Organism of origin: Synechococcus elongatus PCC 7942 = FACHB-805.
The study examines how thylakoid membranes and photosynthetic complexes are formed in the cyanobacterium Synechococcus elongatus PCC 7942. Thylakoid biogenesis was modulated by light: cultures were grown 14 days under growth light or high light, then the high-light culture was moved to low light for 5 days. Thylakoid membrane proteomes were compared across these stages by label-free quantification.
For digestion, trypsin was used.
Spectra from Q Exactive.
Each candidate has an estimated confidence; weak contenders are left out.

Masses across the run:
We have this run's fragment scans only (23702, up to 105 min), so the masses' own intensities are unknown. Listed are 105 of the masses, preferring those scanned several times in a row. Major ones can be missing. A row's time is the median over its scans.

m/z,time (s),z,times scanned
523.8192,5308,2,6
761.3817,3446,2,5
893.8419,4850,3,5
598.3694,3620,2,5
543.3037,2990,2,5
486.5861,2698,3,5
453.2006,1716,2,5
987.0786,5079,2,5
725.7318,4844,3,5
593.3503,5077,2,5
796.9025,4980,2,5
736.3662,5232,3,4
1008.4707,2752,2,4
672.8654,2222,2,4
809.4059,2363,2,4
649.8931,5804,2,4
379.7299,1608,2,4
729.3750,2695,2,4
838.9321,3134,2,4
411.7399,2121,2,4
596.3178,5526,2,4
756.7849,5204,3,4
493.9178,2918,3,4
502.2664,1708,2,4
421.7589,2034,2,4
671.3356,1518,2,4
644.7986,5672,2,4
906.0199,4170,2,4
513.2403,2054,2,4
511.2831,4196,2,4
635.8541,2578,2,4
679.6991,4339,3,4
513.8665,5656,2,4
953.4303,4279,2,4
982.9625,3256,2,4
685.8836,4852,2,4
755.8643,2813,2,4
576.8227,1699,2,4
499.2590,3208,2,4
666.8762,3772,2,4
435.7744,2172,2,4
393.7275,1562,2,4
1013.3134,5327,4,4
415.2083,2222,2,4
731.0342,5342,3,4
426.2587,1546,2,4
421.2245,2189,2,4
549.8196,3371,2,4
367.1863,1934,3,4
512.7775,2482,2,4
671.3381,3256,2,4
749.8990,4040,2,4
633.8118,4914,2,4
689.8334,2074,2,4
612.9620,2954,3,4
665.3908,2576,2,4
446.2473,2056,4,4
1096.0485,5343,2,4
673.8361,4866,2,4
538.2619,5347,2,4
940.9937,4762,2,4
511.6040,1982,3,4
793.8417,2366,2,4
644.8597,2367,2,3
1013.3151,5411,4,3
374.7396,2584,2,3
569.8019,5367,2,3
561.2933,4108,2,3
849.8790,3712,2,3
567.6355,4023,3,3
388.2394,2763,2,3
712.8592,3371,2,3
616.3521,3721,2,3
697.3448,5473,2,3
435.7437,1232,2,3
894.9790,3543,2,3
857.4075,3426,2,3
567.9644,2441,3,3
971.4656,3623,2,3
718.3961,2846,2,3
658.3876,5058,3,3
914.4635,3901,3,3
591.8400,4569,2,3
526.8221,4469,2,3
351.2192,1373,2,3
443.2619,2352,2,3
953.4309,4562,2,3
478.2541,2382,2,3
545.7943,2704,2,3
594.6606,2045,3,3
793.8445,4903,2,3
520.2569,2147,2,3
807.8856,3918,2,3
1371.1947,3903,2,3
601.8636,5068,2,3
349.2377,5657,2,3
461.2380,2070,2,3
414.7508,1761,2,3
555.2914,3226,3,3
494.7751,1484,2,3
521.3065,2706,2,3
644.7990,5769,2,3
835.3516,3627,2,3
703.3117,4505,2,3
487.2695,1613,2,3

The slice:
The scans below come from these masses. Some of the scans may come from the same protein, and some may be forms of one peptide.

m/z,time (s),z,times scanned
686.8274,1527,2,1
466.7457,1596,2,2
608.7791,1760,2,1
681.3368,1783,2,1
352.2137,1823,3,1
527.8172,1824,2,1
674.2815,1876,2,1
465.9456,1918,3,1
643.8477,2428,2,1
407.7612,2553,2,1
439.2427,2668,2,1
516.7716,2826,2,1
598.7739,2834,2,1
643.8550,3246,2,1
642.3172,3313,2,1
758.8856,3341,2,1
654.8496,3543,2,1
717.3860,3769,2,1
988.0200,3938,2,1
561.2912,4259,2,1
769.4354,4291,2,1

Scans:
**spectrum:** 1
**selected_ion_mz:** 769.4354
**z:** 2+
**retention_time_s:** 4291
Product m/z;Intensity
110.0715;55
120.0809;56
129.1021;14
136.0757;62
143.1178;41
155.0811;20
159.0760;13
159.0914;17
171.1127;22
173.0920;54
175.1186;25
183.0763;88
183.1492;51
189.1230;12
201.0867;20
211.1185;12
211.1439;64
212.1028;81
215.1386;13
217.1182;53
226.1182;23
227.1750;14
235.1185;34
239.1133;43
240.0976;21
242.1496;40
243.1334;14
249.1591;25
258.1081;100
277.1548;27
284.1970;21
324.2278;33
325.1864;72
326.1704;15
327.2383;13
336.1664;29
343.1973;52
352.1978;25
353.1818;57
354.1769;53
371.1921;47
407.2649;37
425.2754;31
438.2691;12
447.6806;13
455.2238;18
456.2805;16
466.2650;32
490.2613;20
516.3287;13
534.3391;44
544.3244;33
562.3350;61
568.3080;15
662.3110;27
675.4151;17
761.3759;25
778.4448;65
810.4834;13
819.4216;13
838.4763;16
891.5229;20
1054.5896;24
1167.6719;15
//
Best candidate: EAGLLYLPILTHPT
Conf.: very strong
Identified fragments: {"immonium H": 110.0715, "immonium Y": 136.0757, "a2": 173.0920, "b2-H2O": 183.0763, "b2": 201.0867, "y2": 217.1182, "b3-H2O": 240.0976, "internal-AGL": 242.1496, "b3": 258.1081, "internal-GLL": 284.1970, "internal-LPI": 324.2278, "y3-H2O": 336.1664, "a4": 343.1973, "internal-LTH": 352.1978, "b4-H2O": 353.1818, "y3": 354.1769, "b4": 371.1921, "internal-PILT": 425.2754, "y4": 455.2238, "b5-H2O": 466.2650, "internal-PILTH": 562.3350, "y5": 568.3080, "y7": 778.4448, "y8": 891.5229, "y9": 1054.5896, "y10": 1167.6719}

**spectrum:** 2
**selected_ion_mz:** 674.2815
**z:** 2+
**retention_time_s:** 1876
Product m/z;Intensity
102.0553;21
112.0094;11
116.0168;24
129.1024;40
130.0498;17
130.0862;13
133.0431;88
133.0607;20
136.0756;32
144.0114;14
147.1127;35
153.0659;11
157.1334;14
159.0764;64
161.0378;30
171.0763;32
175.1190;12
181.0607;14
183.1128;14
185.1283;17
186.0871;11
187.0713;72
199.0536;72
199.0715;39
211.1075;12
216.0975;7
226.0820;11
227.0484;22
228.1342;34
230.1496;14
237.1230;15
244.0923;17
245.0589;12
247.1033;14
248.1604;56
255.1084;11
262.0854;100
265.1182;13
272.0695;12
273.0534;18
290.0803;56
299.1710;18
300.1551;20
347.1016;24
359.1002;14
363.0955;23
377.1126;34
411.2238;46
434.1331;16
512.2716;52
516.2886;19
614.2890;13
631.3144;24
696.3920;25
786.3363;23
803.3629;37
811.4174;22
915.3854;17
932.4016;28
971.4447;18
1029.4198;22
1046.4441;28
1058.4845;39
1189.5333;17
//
Best candidate: C[Carbamidomethyl]ESC[Carbamidomethyl]DALTYTK
Conf.: very strong
Identified fragments: {"immonium E": 102.0553, "y1-H2O": 129.1024, "y1-NH3": 130.0862, "a1": 133.0431, "immonium Y": 136.0756, "y1": 147.1127, "y2-H2O": 230.1496, "y2": 248.1604, "a2": 262.0854, "b2-H2O": 272.0695, "b2": 290.0803, "internal-DAL": 300.1551, "internal-C[Carbamidomethyl]DA": 347.1016, "b3-H2O": 359.1002, "internal-SC[Carbamidomethyl]D": 363.0955, "b3": 377.1126, "y3": 411.2238, "internal-SC[Carbamidomethyl]DA": 434.1331, "y4": 512.2716, "y6": 696.3920, "y7": 811.4174, "y8": 971.4447, "y9": 1058.4845}

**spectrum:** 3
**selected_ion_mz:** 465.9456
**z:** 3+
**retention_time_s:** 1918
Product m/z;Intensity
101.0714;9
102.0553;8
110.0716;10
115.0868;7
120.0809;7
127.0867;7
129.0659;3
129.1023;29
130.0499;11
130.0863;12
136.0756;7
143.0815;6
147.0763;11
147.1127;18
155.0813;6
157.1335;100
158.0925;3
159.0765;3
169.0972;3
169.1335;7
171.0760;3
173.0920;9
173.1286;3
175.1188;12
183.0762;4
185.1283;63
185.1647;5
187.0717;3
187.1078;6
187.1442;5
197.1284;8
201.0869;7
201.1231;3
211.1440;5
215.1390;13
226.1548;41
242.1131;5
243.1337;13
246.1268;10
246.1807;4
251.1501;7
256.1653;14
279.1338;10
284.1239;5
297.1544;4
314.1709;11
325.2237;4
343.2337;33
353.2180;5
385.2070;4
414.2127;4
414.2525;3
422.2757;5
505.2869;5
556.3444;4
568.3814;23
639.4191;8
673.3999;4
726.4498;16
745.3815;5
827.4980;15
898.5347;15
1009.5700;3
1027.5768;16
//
Best candidate: LAAIEATSAPKPVK
Conf.: very strong
Identified fragments: {"immonium E": 102.0553, "internal-AA-CO": 115.0868, "y1-H2O": 129.1023, "y1-NH3": 130.0863, "internal-AA": 143.0815, "y1": 147.1127, "internal-AT-H2O": 155.0813, "a2": 157.1335, "internal-SA": 159.0765, "internal-AP": 169.0972, "internal-PV-CO": 169.1335, "internal-AT": 173.0920, "internal-EA-H2O": 183.0762, "b2": 185.1283, "internal-PV": 197.1284, "internal-EA": 201.0869, "internal-IE-CO": 215.1390, "internal-PK": 226.1548, "internal-IE": 243.1337, "y2": 246.1807, "b3": 256.1653, "internal-AIE": 314.1709, "y3-H2O": 325.2237, "y3": 343.2337, "internal-AAIE": 385.2070, "y8^2": 414.2525, "internal-PKPV": 422.2757, "y10-H2O^2": 505.2869, "y5": 568.3814, "y6": 639.4191, "y7": 726.4498, "y8": 827.4980, "y9": 898.5347, "y10-H2O": 1009.5700, "y10": 1027.5768}

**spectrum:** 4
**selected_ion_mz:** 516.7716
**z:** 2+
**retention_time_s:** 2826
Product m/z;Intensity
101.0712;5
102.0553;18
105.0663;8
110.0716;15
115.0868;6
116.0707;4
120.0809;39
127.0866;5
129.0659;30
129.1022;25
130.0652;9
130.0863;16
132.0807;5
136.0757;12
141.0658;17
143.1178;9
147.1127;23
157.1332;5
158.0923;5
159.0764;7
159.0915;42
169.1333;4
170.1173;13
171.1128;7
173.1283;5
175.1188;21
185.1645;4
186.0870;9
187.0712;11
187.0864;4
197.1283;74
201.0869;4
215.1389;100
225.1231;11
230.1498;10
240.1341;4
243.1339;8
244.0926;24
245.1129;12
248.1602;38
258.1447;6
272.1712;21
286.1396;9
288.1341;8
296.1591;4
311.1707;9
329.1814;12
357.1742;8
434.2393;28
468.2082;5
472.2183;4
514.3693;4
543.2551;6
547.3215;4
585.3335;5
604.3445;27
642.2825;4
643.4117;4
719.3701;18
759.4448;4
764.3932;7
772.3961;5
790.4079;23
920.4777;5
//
Best candidate: EIADGLWTK
Conf.: very strong
Identified fragments: {"a1": 102.0553, "y1-H2O": 129.1022, "y1-NH3": 130.0863, "internal-GL-CO": 143.1178, "y1": 147.1127, "internal-AD-CO": 159.0764, "immonium W": 159.0915, "internal-GL": 171.1128, "internal-AD": 187.0712, "a2": 215.1389, "b2-H2O": 225.1231, "y2-H2O": 230.1498, "b2": 243.1339, "internal-ADG": 244.0926, "y2": 248.1602, "internal-DGL": 286.1396, "internal-WT": 288.1341, "b3-H2O": 296.1591, "internal-IADG": 357.1742, "y3": 434.2393, "b5-H2O": 468.2082, "internal-DGLW": 472.2183, "y4": 547.3215, "y5": 604.3445, "y6": 719.3701, "y7-H2O": 772.3961, "y7": 790.4079}

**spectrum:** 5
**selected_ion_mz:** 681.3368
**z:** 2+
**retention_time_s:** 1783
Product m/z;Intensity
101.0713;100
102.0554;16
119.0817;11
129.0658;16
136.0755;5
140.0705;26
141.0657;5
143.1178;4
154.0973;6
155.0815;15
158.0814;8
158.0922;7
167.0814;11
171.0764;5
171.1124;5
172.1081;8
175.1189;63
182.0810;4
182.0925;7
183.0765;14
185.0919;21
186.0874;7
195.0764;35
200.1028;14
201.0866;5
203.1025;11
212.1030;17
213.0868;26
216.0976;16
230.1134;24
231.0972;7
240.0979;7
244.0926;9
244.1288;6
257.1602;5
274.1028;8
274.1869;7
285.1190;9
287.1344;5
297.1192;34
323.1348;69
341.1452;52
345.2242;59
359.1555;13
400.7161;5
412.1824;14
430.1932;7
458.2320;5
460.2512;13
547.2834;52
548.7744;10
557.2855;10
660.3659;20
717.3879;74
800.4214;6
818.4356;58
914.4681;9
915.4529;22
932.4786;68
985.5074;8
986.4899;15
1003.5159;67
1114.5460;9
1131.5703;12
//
Best candidate: ETQANTGLSDAVR
Conf.: very strong
Identified fragments: {"immonium Q": 101.0713, "a1": 102.0554, "internal-GL-CO": 143.1178, "y1-NH3": 158.0922, "internal-GL": 171.1124, "internal-QA-CO": 172.1081, "y1": 175.1189, "internal-AN": 186.0874, "internal-QA": 200.1028, "a2": 203.1025, "internal-TQ-H2O": 212.1030, "b2-H2O": 213.0868, "internal-NT": 216.0976, "internal-TQ": 230.1134, "b2": 231.0972, "y2-NH3": 257.1602, "internal-SDA": 274.1028, "y2": 274.1869, "internal-ANT": 287.1344, "b3-H2O": 341.1452, "y3": 345.2242, "b3": 359.1555, "y8-H2O^2": 400.7161, "b4-H2O": 412.1824, "b4": 430.1932, "y9-NH3^2": 458.2320, "y4": 460.2512, "y5": 547.2834, "y11-H2O^2": 557.2855, "y6": 660.3659, "y7": 717.3879, "y8-H2O": 800.4214, "y8": 818.4356, "y9-H2O": 914.4681, "y9-NH3": 915.4529, "y9": 932.4786, "y10-H2O": 985.5074, "y10-NH3": 986.4899, "y10": 1003.5159, "y11-NH3": 1114.5460, "y11": 1131.5703}

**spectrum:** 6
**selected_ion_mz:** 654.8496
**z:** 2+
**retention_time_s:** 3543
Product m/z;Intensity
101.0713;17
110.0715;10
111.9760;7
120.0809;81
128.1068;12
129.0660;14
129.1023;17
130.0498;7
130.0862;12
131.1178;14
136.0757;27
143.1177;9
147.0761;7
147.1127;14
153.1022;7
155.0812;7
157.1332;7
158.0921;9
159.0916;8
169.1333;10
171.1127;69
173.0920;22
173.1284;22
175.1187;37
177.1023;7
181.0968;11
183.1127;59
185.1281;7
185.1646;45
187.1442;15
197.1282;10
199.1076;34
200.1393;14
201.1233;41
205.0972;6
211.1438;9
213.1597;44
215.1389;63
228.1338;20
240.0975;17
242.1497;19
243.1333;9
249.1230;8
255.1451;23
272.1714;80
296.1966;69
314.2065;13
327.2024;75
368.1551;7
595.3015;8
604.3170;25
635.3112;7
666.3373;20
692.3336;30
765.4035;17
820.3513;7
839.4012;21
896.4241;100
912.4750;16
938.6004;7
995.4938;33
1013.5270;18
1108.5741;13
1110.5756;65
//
Best candidate: VTLVGFGSFEPR
Conf.: very strong
Identified fragments: {"immonium F": 120.0809, "y1-NH3": 158.0921, "a2": 173.1284, "y1": 175.1187, "internal-GF-CO": 177.1023, "b2-H2O": 183.1127, "internal-LV-CO": 185.1646, "internal-TL-CO": 187.1442, "internal-TL-H2O": 197.1282, "b2": 201.1233, "internal-GF": 205.0972, "internal-LV": 213.1597, "internal-TL": 215.1389, "y2-NH3": 255.1451, "y2": 272.1714, "b3-H2O": 296.1966, "b3": 314.2065, "y5": 635.3112, "y6": 692.3336, "y7": 839.4012, "y8": 896.4241, "y9": 995.4938, "y10": 1108.5741}

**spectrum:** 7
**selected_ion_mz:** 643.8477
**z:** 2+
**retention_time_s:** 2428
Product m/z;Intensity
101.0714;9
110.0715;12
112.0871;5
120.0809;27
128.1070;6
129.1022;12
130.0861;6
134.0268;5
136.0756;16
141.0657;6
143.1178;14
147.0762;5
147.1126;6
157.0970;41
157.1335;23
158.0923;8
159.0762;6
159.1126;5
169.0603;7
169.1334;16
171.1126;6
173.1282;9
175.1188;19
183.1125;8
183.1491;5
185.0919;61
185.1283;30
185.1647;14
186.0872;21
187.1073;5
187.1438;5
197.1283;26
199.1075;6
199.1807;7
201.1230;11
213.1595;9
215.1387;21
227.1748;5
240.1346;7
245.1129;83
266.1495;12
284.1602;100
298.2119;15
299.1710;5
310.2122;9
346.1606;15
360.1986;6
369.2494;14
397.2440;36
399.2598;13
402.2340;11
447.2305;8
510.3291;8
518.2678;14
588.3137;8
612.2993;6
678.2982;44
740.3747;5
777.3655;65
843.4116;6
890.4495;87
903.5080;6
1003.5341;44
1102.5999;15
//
Best candidate: SPVIIVC[Carbamidomethyl]ASGGAR
Conf.: very strong
Identified fragments: {"immonium R-NH3": 112.0871, "internal-AS-H2O": 141.0657, "a2": 157.0970, "y1-NH3": 158.0923, "internal-AS": 159.0762, "internal-PV-CO": 169.1334, "y1": 175.1188, "b2": 185.0919, "internal-VI-CO": 185.1647, "internal-GGA": 186.0872, "internal-PV": 197.1283, "internal-II-CO": 199.1807, "internal-VI": 213.1595, "internal-II": 227.1748, "b3-H2O": 266.1495, "b3": 284.1602, "internal-PVI": 310.2122, "y4": 360.1986, "a4": 369.2494, "b4": 397.2440, "y5": 447.2305, "b5": 510.3291, "y6": 518.2678, "y7": 678.2982, "y8": 777.3655, "y9": 890.4495, "y10": 1003.5341, "y11": 1102.5999}

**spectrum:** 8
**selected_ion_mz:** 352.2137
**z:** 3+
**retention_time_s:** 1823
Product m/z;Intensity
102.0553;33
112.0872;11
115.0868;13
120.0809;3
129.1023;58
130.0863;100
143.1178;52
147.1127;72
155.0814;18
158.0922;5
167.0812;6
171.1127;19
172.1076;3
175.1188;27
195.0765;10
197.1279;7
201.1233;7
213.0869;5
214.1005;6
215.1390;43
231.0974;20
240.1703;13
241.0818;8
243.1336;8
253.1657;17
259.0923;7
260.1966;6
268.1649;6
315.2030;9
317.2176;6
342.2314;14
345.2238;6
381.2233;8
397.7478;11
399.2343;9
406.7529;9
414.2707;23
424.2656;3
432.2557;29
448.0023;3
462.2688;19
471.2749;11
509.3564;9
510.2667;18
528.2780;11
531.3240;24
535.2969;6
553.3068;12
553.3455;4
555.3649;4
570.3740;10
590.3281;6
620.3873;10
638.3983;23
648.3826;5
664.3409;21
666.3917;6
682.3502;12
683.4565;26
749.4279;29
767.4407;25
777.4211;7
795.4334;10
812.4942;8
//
Best candidate: LEELRPGIK
Conf.: very strong
Identified fragments: {"immonium E": 102.0553, "immonium R-NH3": 112.0872, "y1-H2O": 129.1023, "y1-NH3": 130.0863, "y1": 147.1127, "a2": 215.1390, "b2": 243.1336, "y2": 260.1966, "internal-PGI": 268.1649, "y3": 317.2176, "y6^2": 342.2314, "internal-ELR-H2O": 381.2233, "y7-H2O^2": 397.7478, "internal-ELR": 399.2343, "y7^2": 406.7529, "y4": 414.2707, "internal-LRPG": 424.2656, "y8-H2O^2": 462.2688, "y8^2": 471.2749, "internal-EELR": 528.2780, "y5-NH3": 553.3455, "y5": 570.3740, "y6": 683.4565, "a7": 767.4407, "b7-H2O": 777.4211, "b7": 795.4334, "y7": 812.4942}

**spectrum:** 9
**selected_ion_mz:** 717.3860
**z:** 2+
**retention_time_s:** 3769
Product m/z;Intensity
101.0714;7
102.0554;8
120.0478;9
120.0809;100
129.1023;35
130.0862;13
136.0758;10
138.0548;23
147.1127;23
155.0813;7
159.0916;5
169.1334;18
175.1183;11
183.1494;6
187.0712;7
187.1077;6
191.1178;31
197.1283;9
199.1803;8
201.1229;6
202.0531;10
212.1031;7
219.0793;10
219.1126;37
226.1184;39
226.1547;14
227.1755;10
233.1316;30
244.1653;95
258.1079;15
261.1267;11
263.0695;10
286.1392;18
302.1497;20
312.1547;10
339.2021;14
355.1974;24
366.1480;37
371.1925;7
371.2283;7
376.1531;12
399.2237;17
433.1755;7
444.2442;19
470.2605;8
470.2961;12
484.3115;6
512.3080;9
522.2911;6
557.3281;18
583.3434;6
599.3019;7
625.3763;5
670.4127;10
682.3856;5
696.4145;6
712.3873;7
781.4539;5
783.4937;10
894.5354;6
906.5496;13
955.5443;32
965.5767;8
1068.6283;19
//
Best candidate: FAM[Oxidation]LGDLIIAEPK
Conf.: strong
Identified fragments: {"immonium E": 102.0554, "immonium F": 120.0809, "y1-H2O": 129.1023, "y1-NH3": 130.0862, "y1": 147.1127, "a2": 191.1178, "internal-LI-CO": 199.1803, "internal-AM[Oxidation]": 219.0793, "b2": 219.1126, "y2-H2O": 226.1547, "internal-LI": 227.1755, "internal-M[Oxidation]L-CO": 233.1316, "y2": 244.1653, "internal-M[Oxidation]L": 261.1267, "internal-LGD": 286.1392, "b3-CH4SO": 302.1497, "y3-H2O": 355.1974, "b3": 366.1480, "internal-LGDL": 399.2237, "internal-M[Oxidation]LGD": 433.1755, "y4": 444.2442, "y5": 557.3281, "y6": 670.4127, "y7": 783.4937, "y9": 955.5443, "y10": 1068.6283}

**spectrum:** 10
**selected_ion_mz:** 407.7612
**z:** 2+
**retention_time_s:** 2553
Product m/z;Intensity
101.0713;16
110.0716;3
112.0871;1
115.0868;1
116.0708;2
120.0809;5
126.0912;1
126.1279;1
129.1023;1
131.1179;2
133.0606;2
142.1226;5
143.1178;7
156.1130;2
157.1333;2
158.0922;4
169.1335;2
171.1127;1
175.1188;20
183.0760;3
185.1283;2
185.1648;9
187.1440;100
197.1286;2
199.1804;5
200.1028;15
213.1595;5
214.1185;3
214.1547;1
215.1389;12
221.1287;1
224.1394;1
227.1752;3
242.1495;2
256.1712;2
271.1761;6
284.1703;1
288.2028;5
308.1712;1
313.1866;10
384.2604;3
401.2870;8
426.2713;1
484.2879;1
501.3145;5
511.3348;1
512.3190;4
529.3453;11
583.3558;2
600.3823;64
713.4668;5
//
Best candidate: TLAQLIR
Conf.: moderate
Other contenders: TLAQLLR - very weak
Identified fragments, assuming the first: {"immonium Q": 101.0713, "immonium R-NH3": 112.0871, "internal-LA-CO": 157.1333, "y1-NH3": 158.0922, "y1": 175.1188, "internal-LA": 185.1283, "a2": 187.1440, "b2-H2O": 197.1286, "internal-LI-CO": 199.1804, "internal-AQ": 200.1028, "internal-QL-CO": 214.1547, "b2": 215.1389, "internal-LI": 227.1752, "internal-QL": 242.1495, "y2-NH3": 271.1761, "y2": 288.2028, "internal-LAQ": 313.1866, "y3-NH3": 384.2604, "y3": 401.2870, "internal-LAQL": 426.2713, "y4-H2O": 511.3348, "y4-NH3": 512.3190, "y4": 529.3453, "y5-NH3": 583.3558, "y5": 600.3823, "y6": 713.4668}

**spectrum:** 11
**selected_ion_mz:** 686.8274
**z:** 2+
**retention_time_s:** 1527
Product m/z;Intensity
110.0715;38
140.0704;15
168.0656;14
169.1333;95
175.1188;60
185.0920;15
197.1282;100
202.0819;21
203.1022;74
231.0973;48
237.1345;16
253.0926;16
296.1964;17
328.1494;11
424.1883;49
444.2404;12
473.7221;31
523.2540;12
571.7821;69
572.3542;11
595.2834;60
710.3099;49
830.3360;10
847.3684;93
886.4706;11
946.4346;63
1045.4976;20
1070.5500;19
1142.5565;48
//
Best candidate: TEPVVHDYQER
Conf.: very strong
Identified fragments: {"immonium H": 110.0715, "internal-PV-CO": 169.1333, "y1": 175.1188, "internal-PV": 197.1282, "a2": 203.1022, "b2": 231.0973, "internal-VH": 237.1345, "internal-HD": 253.0926, "internal-PVV": 296.1964, "b3": 328.1494, "y6^2": 424.1883, "y7^2": 473.7221, "y8^2": 523.2540, "y9^2": 571.7821, "y4": 595.2834, "y5": 710.3099, "y6-NH3": 830.3360, "y6": 847.3684, "y7": 946.4346, "y8": 1045.4976, "y9": 1142.5565}

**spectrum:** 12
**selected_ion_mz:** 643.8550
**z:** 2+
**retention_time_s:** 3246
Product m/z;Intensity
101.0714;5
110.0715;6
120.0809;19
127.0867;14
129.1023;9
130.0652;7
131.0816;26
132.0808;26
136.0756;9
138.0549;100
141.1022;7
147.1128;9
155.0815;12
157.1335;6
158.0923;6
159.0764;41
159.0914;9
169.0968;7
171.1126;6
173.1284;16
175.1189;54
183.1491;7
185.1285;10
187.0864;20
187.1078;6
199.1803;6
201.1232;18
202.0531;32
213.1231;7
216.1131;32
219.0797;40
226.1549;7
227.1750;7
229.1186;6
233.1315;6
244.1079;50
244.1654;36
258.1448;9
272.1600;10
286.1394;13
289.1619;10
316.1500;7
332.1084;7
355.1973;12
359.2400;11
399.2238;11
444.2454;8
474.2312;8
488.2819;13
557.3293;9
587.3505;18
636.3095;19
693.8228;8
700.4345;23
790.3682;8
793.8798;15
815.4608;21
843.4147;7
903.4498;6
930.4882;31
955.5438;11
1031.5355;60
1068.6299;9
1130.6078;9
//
Compared with scan 9, this peptide measures about 147.06 Da lighter. Recurring here: scan 9's y1, y2, y4, y5, y9 and y10. Shifted by that mass: scan 9's b3 to 219.0797 (b2 here).
Best candidate: AM[Oxidation]LGDLIIAEPK
Conf.: strong
Identified fragments: {"y1-H2O": 129.1023, "y1": 147.1128, "b2-CH4SO": 155.0815, "b2": 219.0797, "y2-H2O": 226.1549, "y2": 244.1654, "y3-H2O": 355.1973, "y4": 444.2454, "y5": 557.3293, "y9": 955.5438, "y10": 1068.6299}

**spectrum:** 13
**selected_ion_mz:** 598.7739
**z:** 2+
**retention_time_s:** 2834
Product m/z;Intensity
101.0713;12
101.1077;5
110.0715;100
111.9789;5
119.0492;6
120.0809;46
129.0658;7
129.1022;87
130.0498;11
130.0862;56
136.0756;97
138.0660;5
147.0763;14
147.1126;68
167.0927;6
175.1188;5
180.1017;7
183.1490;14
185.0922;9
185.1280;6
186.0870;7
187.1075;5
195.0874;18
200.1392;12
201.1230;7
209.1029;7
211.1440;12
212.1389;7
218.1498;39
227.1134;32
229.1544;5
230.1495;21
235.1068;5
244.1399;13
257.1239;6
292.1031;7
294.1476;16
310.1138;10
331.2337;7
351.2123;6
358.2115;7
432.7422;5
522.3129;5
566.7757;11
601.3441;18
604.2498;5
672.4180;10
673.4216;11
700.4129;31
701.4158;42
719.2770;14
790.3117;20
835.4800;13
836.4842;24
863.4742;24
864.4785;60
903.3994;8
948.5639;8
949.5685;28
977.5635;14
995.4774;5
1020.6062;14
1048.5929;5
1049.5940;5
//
Best candidate: HGDFFDALM[Oxidation]K
Conf.: very strong
Identified fragments: {"immonium K": 101.1077, "immonium H": 110.0715, "immonium F": 120.0809, "y1-H2O": 129.1022, "y1-NH3": 130.0862, "y1": 147.1126, "a2": 167.0927, "b2": 195.0874, "y2-CH4SO": 230.1495, "b3-H2O": 292.1031, "y2": 294.1476, "b3": 310.1138, "p-CH4SO^2": 566.7757, "b5": 604.2498, "b6": 719.2770, "b7": 790.3117, "b8": 903.3994, "y9-CH4SO": 995.4774}

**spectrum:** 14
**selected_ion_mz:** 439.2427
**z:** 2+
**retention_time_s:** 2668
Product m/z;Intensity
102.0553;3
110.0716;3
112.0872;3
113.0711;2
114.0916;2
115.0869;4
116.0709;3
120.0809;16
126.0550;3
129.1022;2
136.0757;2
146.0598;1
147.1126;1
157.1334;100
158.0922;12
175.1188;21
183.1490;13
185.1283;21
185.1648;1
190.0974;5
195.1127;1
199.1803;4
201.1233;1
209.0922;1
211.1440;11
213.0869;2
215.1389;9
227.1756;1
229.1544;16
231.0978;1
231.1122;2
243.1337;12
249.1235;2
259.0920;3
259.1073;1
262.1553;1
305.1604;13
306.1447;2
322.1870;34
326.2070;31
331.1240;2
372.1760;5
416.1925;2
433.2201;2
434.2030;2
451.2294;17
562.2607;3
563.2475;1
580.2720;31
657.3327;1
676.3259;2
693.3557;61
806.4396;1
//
Best candidate: AILEEFR
Conf.: very strong
Identified fragments: {"immonium E": 102.0553, "immonium R-NH3": 112.0872, "immonium F": 120.0809, "a2": 157.1334, "y1-NH3": 158.0922, "y1": 175.1188, "b2": 185.1283, "internal-IL-CO": 199.1803, "internal-LE-CO": 215.1389, "internal-IL": 227.1756, "internal-EE-CO": 231.0978, "internal-LE": 243.1337, "internal-EE": 259.0920, "y2-NH3": 305.1604, "y2": 322.1870, "internal-LEE": 372.1760, "y3-H2O": 433.2201, "y3-NH3": 434.2030, "y3": 451.2294, "y4-H2O": 562.2607, "y4-NH3": 563.2475, "y4": 580.2720, "y5-NH3": 676.3259, "y5": 693.3557, "y6": 806.4396}

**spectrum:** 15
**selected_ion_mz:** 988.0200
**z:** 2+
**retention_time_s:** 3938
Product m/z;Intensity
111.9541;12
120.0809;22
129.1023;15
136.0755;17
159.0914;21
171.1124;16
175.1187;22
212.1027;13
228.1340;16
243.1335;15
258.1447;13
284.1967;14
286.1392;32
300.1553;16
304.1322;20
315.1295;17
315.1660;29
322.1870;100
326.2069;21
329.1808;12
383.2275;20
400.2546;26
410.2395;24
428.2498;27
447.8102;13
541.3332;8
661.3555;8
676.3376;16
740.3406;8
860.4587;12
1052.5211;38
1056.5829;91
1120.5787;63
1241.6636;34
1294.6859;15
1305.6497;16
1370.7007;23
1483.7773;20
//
Best candidate: TGVGLLEGQPVALGVM[Oxidation]DFR
Conf.: very strong
Identified fragments: {"immonium F": 120.0809, "y1": 175.1187, "b3": 258.1447, "internal-GLL": 284.1967, "internal-LEG": 300.1553, "internal-GVM[Oxidation]": 304.1322, "internal-EGQ": 315.1295, "b4": 315.1660, "y2": 322.1870, "a5": 400.2546, "b5-H2O": 410.2395, "b5": 428.2498, "b6": 541.3332, "y6-CH4SO": 676.3376, "y6": 740.3406, "y8-CH4SO": 860.4587, "y10-CH4SO": 1056.5829, "y10": 1120.5787, "y12-CH4SO": 1241.6636, "y12": 1305.6497, "y13-CH4SO": 1370.7007}

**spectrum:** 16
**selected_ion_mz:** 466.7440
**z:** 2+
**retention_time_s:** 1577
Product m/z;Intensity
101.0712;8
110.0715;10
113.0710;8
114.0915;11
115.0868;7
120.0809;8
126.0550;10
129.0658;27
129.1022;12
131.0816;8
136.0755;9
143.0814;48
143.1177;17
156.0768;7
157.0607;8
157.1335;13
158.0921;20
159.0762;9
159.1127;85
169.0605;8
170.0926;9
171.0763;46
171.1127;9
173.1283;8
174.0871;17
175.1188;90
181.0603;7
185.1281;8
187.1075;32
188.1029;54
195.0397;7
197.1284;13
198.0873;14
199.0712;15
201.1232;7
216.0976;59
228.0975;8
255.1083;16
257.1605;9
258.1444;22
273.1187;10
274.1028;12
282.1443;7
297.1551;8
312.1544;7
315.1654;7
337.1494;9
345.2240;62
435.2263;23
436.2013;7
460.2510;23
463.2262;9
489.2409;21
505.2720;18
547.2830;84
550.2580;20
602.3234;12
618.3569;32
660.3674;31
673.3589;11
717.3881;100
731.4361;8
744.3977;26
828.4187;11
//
Compared with scan 5, this peptide measures about 429.19 Da lighter. Recurring here: scan 5's y1, y3, y4, y5, y6 and y7.
Best candidate: NTGLSDAVR
Conf.: very strong
Identified fragments: {"internal-TG-CO": 131.0816, "internal-GL-CO": 143.1177, "y1-NH3": 158.0921, "internal-TG": 159.0762, "internal-GL": 171.1127, "internal-LS-CO": 173.1283, "y1": 175.1188, "a2": 188.1029, "b2-H2O": 198.0873, "b2-NH3": 199.0712, "internal-LS": 201.1232, "b2": 216.0976, "b3-H2O": 255.1083, "y2-NH3": 257.1605, "internal-GLS": 258.1444, "b3": 273.1187, "internal-SDA": 274.1028, "y3": 345.2240, "y4": 460.2510, "y5": 547.2830, "y6": 660.3674, "y7": 717.3881}

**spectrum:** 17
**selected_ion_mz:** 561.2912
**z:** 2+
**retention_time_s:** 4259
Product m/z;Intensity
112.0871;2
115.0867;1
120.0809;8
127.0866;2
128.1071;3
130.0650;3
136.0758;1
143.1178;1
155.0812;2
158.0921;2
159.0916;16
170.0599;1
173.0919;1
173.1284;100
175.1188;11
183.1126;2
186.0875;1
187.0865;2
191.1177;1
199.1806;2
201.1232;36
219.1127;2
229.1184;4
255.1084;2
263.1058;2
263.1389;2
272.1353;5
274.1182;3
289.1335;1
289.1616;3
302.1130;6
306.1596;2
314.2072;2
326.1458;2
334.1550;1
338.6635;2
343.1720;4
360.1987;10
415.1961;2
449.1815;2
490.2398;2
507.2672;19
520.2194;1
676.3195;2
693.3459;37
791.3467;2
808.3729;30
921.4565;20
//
Best candidate: SLLDWFANR
Conf.: very strong
Identified fragments: {"immonium R-NH3": 112.0871, "immonium F": 120.0809, "y1-NH3": 158.0921, "immonium W": 159.0916, "a2": 173.1284, "y1": 175.1188, "b2-H2O": 183.1126, "internal-AN": 186.0875, "internal-FA-CO": 191.1177, "b2": 201.1232, "internal-FA": 219.1127, "internal-LD": 229.1184, "y2-NH3": 272.1353, "internal-DW-CO": 274.1182, "y2": 289.1616, "internal-DW": 302.1130, "internal-WF-CO": 306.1596, "b3": 314.2072, "internal-WF": 334.1550, "y5-NH3^2": 338.6635, "y3-NH3": 343.1720, "y3": 360.1987, "internal-LDW": 415.1961, "internal-DWF": 449.1815, "y4-NH3": 490.2398, "y4": 507.2672, "internal-DWFA": 520.2194, "y5-NH3": 676.3195, "y5": 693.3459, "y6-NH3": 791.3467, "y6": 808.3729, "y7": 921.4565}

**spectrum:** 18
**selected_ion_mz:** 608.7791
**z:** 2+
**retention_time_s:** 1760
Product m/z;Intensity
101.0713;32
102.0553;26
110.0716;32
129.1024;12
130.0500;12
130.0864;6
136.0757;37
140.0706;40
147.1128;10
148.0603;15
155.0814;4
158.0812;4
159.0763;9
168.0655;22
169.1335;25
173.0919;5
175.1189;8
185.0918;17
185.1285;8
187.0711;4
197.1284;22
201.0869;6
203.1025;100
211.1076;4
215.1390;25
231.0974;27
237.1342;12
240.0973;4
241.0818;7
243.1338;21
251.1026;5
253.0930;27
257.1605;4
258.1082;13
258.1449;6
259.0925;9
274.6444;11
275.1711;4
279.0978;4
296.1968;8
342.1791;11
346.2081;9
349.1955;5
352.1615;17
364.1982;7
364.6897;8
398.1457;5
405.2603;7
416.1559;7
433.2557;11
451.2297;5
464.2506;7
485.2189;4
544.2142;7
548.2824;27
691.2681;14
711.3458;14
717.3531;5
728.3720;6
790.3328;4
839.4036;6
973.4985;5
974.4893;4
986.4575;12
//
Relative to scan 11, the neutral mass is about 156.10 Da lighter. Recurring here: that scan's b2. Moved by the same mass: that scan's y6 to 691.2681 (y5 here), y7 to 790.3328 (y6 here), y9 to 986.4575 (y8 here).
Best candidate: TEPVVHDYQE
Conf.: moderate
Identified fragments: {"immonium Q": 101.0713, "immonium E": 102.0553, "immonium H": 110.0716, "y1-H2O": 130.0500, "immonium Y": 136.0757, "y1": 148.0603, "a2": 203.1025, "b2": 231.0974, "y2-H2O": 258.1082, "y2-NH3": 259.0925, "internal-PVV": 296.1968, "internal-VHD": 352.1615, "internal-HDY": 416.1559, "internal-PVVH": 433.2557, "internal-VVHD": 451.2297, "y8-NH3^2": 485.2189, "internal-HDYQ": 544.2142, "internal-PVVHD": 548.2824, "y5": 691.2681, "internal-PVVHDY": 711.3458, "y6": 790.3328, "y8": 986.4575}

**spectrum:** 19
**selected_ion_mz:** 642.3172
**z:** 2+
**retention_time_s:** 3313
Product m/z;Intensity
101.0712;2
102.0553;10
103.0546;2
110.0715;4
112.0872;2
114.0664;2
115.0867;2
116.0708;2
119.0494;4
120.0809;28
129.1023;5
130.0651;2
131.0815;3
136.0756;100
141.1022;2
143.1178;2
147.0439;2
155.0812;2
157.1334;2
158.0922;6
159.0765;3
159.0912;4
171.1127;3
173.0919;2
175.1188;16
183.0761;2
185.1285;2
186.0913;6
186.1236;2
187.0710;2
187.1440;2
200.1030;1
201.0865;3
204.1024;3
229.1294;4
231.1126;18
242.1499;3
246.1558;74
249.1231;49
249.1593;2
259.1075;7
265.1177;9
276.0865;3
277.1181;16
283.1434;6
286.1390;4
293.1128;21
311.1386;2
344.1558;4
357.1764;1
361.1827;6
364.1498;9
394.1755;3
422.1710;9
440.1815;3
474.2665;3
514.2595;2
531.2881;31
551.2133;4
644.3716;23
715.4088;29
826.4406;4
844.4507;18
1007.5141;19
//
Best candidate: EFYEALGLDAR
Conf.: very strong
Identified fragments: {"a1": 102.0553, "immonium R-NH3": 112.0872, "immonium F": 120.0809, "immonium Y": 136.0756, "internal-LG-CO": 143.1178, "internal-AL-CO": 157.1334, "y1-NH3": 158.0922, "internal-DA-CO": 159.0765, "internal-LG": 171.1127, "internal-EA-CO": 173.0919, "y1": 175.1188, "internal-EA-H2O": 183.0761, "internal-AL": 185.1285, "internal-DA": 187.0710, "internal-EA": 201.0865, "y2-NH3": 229.1294, "internal-ALG": 242.1499, "y2": 246.1558, "a2": 249.1231, "b2-H2O": 259.1075, "internal-YE-CO": 265.1177, "b2": 277.1181, "internal-FY-CO": 283.1434, "internal-GLD": 286.1390, "internal-YE": 293.1128, "internal-FY": 311.1386, "y3-NH3": 344.1558, "internal-GLDA": 357.1764, "y3": 361.1827, "internal-YEA": 364.1498, "b3-H2O": 422.1710, "b3": 440.1815, "y4": 474.2665, "y5-NH3": 514.2595, "y5": 531.2881, "b4-H2O": 551.2133, "y6": 644.3716, "y7": 715.4088, "y8-H2O": 826.4406, "y8": 844.4507, "y9": 1007.5141}

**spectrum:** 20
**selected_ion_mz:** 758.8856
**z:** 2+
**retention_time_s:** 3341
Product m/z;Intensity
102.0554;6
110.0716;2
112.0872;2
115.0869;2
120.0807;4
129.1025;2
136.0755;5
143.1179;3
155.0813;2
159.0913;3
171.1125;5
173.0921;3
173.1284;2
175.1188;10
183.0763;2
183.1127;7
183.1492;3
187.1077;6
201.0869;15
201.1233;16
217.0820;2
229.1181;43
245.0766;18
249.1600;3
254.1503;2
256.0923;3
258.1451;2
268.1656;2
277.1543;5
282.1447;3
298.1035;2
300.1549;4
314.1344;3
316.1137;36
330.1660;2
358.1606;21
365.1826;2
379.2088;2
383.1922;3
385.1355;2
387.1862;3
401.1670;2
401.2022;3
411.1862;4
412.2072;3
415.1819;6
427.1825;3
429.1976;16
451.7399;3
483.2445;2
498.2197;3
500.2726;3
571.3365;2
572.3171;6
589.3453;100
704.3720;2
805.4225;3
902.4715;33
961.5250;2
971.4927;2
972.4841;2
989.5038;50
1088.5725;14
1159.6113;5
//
Best candidate: LDEAVSPTDPLGFR
Conf.: very strong
Identified fragments: {"immonium E": 102.0554, "immonium R-NH3": 112.0872, "immonium F": 120.0807, "internal-AV-CO": 143.1179, "internal-AV": 171.1125, "internal-EA-CO": 173.0921, "y1": 175.1188, "internal-EA-H2O": 183.0763, "internal-VS": 187.1077, "internal-EA": 201.0869, "a2": 201.1233, "internal-TD": 217.0820, "b2": 229.1181, "internal-DE": 245.0766, "internal-AVS": 258.1451, "internal-PLG": 268.1656, "internal-EAV-H2O": 282.1447, "internal-DEA-H2O": 298.1035, "internal-EAV": 300.1549, "internal-PTD": 314.1344, "internal-DEA": 316.1137, "a3": 330.1660, "b3": 358.1606, "y3": 379.2088, "internal-DPLG": 383.1922, "internal-EAVS": 387.1862, "internal-SPTD": 401.1670, "a4": 401.2022, "b4-H2O": 411.1862, "internal-DEAV": 415.1819, "b4": 429.1976, "y8^2": 451.7399, "y5-NH3": 572.3171, "y5": 589.3453, "y6": 704.3720, "y7": 805.4225, "y8": 902.4715, "y9-H2O": 971.4927, "y9-NH3": 972.4841, "y9": 989.5038, "y10": 1088.5725, "y11": 1159.6113}

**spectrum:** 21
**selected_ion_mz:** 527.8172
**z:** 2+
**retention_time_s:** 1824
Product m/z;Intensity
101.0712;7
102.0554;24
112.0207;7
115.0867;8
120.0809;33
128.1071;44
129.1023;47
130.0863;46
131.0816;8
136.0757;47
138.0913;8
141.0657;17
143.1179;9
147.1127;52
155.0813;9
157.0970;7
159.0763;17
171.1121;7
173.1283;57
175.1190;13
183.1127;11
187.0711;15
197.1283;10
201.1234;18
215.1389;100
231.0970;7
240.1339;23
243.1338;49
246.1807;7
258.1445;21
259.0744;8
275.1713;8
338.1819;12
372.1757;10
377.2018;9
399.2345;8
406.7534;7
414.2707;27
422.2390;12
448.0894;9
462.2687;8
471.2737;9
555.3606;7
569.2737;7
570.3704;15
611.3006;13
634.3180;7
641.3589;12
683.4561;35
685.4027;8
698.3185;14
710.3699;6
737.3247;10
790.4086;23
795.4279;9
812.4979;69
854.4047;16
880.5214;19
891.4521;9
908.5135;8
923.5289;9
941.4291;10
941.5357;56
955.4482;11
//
Same neutral mass as scan 8, in a different charge state and at about the same time. Recurring here: that scan's b7, y1, y4, y5, y6, y7, y7^2 and y8^2.
Best candidate: LEELRPGIK
Conf.: very strong
Identified fragments: {"immonium E": 102.0554, "y1-H2O": 129.1023, "y1-NH3": 130.0863, "internal-GI-CO": 143.1179, "y1": 147.1127, "internal-PG": 155.0813, "internal-GI": 171.1121, "a2": 215.1389, "b2": 243.1338, "b3": 372.1757, "internal-ELR": 399.2345, "y7^2": 406.7534, "y4": 414.2707, "y8-H2O^2": 462.2687, "y8^2": 471.2737, "y5": 570.3704, "b5": 641.3589, "y6": 683.4561, "b7": 795.4279, "y7": 812.4979, "a8": 880.5214, "b8": 908.5135, "y8-H2O": 923.5289, "y8": 941.5357}

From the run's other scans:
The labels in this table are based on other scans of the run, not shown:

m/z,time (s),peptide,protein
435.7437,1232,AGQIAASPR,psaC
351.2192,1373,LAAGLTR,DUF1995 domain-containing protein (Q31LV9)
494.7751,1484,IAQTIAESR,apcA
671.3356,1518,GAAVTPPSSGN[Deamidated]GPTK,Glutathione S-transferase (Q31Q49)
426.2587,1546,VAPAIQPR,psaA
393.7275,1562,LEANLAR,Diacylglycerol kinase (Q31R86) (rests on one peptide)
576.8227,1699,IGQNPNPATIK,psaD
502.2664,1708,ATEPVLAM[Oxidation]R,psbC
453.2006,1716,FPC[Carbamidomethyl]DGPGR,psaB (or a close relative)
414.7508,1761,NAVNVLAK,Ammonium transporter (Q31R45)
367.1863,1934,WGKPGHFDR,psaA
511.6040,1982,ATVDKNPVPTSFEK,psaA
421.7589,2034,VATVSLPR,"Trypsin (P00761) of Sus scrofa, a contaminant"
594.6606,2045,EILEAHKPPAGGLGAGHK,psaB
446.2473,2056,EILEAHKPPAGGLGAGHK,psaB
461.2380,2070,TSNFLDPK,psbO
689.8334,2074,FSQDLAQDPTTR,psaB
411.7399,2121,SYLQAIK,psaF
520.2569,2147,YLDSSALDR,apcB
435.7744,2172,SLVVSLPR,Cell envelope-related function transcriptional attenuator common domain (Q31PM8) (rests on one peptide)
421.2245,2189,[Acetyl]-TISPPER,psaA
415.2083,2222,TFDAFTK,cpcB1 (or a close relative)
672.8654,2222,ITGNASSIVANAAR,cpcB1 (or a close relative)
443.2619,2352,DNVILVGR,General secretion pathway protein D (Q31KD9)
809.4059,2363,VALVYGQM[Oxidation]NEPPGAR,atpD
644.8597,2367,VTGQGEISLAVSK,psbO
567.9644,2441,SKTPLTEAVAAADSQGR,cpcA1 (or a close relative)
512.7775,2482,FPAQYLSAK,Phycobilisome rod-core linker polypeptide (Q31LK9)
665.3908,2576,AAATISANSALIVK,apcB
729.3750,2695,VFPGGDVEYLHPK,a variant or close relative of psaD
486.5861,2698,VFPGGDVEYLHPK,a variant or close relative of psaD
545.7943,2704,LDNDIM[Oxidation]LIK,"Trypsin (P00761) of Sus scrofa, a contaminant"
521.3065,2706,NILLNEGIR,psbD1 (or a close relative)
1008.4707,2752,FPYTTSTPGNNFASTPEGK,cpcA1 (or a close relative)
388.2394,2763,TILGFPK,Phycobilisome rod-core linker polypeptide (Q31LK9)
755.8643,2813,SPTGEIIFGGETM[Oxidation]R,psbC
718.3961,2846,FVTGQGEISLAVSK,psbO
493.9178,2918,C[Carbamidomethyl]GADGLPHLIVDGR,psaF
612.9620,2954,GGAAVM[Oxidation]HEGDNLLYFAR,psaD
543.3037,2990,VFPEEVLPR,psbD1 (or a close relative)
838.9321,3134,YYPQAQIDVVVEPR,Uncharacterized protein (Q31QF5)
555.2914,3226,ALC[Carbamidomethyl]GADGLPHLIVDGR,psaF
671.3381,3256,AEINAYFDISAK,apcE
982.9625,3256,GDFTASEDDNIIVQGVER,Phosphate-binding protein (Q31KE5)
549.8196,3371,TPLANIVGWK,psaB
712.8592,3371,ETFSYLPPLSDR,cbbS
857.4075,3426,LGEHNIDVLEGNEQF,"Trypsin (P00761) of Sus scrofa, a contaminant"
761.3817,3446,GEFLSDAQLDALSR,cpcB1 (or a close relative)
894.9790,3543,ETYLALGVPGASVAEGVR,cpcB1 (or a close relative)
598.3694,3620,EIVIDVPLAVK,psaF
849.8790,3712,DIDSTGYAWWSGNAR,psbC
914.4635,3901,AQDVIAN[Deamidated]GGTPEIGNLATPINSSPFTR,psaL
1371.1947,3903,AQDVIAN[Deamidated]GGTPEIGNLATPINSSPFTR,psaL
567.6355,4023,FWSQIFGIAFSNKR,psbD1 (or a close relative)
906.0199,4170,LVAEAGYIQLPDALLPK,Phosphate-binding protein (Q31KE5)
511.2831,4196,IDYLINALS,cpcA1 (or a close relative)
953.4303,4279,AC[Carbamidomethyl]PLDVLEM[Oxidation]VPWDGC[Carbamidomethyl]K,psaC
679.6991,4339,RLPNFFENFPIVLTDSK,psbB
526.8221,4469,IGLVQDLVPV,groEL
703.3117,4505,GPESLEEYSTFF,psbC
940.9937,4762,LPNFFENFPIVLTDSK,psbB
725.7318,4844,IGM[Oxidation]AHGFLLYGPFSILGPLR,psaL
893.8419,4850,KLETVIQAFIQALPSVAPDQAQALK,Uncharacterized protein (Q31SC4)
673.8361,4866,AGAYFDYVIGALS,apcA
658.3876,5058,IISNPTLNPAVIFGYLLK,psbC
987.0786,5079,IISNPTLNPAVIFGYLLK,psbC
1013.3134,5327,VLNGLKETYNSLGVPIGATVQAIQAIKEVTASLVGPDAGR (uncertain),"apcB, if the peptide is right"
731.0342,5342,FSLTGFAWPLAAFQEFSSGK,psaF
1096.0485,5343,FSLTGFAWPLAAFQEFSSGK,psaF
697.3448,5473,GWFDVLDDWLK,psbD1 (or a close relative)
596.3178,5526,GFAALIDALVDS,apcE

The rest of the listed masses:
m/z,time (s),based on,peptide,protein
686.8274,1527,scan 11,TEPVVHDYQER,accD
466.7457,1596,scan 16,NTGLSDAVR,accD
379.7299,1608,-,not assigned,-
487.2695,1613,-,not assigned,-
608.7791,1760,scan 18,TEPVVHDYQE (uncertain),"accD, if the peptide is right"
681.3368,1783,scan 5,ETQANTGLSDAVR,accD
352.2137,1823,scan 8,LEELRPGIK,acsF
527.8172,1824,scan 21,LEELRPGIK,acsF
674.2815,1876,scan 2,C[Carbamidomethyl]ESC[Carbamidomethyl]DALTYTK,accD
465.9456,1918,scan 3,LAAIEATSAPKPVK,acsF
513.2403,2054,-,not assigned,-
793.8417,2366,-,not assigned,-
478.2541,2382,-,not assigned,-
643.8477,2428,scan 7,SPVIIVC[Carbamidomethyl]ASGGAR,accD
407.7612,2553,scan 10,TLAQLIR (I or L uncertain),accD (or a close relative)
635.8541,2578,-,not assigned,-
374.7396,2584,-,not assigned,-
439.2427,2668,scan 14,AILEEFR,acsF
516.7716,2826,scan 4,EIADGLWTK,accD
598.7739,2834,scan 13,HGDFFDALM[Oxidation]K,acsF
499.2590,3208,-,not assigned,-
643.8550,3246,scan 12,AM[Oxidation]LGDLIIAEPK,accD
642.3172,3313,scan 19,EFYEALGLDAR,acsF
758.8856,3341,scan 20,LDEAVSPTDPLGFR,accD
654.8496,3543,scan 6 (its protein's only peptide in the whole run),VTLVGFGSFEPR,Bacterial nucleoid protein Hbs (Q31P81) (rests on one peptide)
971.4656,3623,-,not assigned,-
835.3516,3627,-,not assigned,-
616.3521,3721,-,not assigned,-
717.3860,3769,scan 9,FAM[Oxidation]LGDLIIAEPK,accD
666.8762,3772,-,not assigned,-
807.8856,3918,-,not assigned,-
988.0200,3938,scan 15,TGVGLLEGQPVALGVM[Oxidation]DFR,accD
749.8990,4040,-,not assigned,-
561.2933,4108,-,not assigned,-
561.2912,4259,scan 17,SLLDWFANR,accD
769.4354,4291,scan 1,EAGLLYLPILTHPT,accD
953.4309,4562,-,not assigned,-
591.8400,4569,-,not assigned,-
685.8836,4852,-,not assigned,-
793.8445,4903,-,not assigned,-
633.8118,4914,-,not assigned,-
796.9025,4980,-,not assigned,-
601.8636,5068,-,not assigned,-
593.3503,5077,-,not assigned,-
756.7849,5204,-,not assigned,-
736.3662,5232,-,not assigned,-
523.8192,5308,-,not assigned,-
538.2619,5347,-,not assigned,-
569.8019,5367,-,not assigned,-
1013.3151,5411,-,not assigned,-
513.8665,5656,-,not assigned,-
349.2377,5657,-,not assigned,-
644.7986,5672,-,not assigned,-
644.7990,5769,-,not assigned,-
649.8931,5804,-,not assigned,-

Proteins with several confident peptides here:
- Scans 1, 2, 4, 5, 7, 9, 10, 11, 12, 15, 16, 17 and 20: 13 peptides of Acetyl-coenzyme A carboxylase carboxyl transferase subunit beta (accD, Q54776). These scans cover residues 2-10, 13-43, 79-92, 103-134, 160-172, 195-208, 216-228 and 275-281 of its 305 residues. 1 of the peptides could also come from a close relative. Scan 18 may belong here too.
- Scans 3, 8, 13, 14, 19 and 21: 5 peptides of Magnesium-protoporphyrin IX monomethyl ester [oxidative] cyclase (acsF, Q31LY2). These scans cover residues 10-18, 52-58, 214-223, 258-268 and 311-324 of its 358 residues.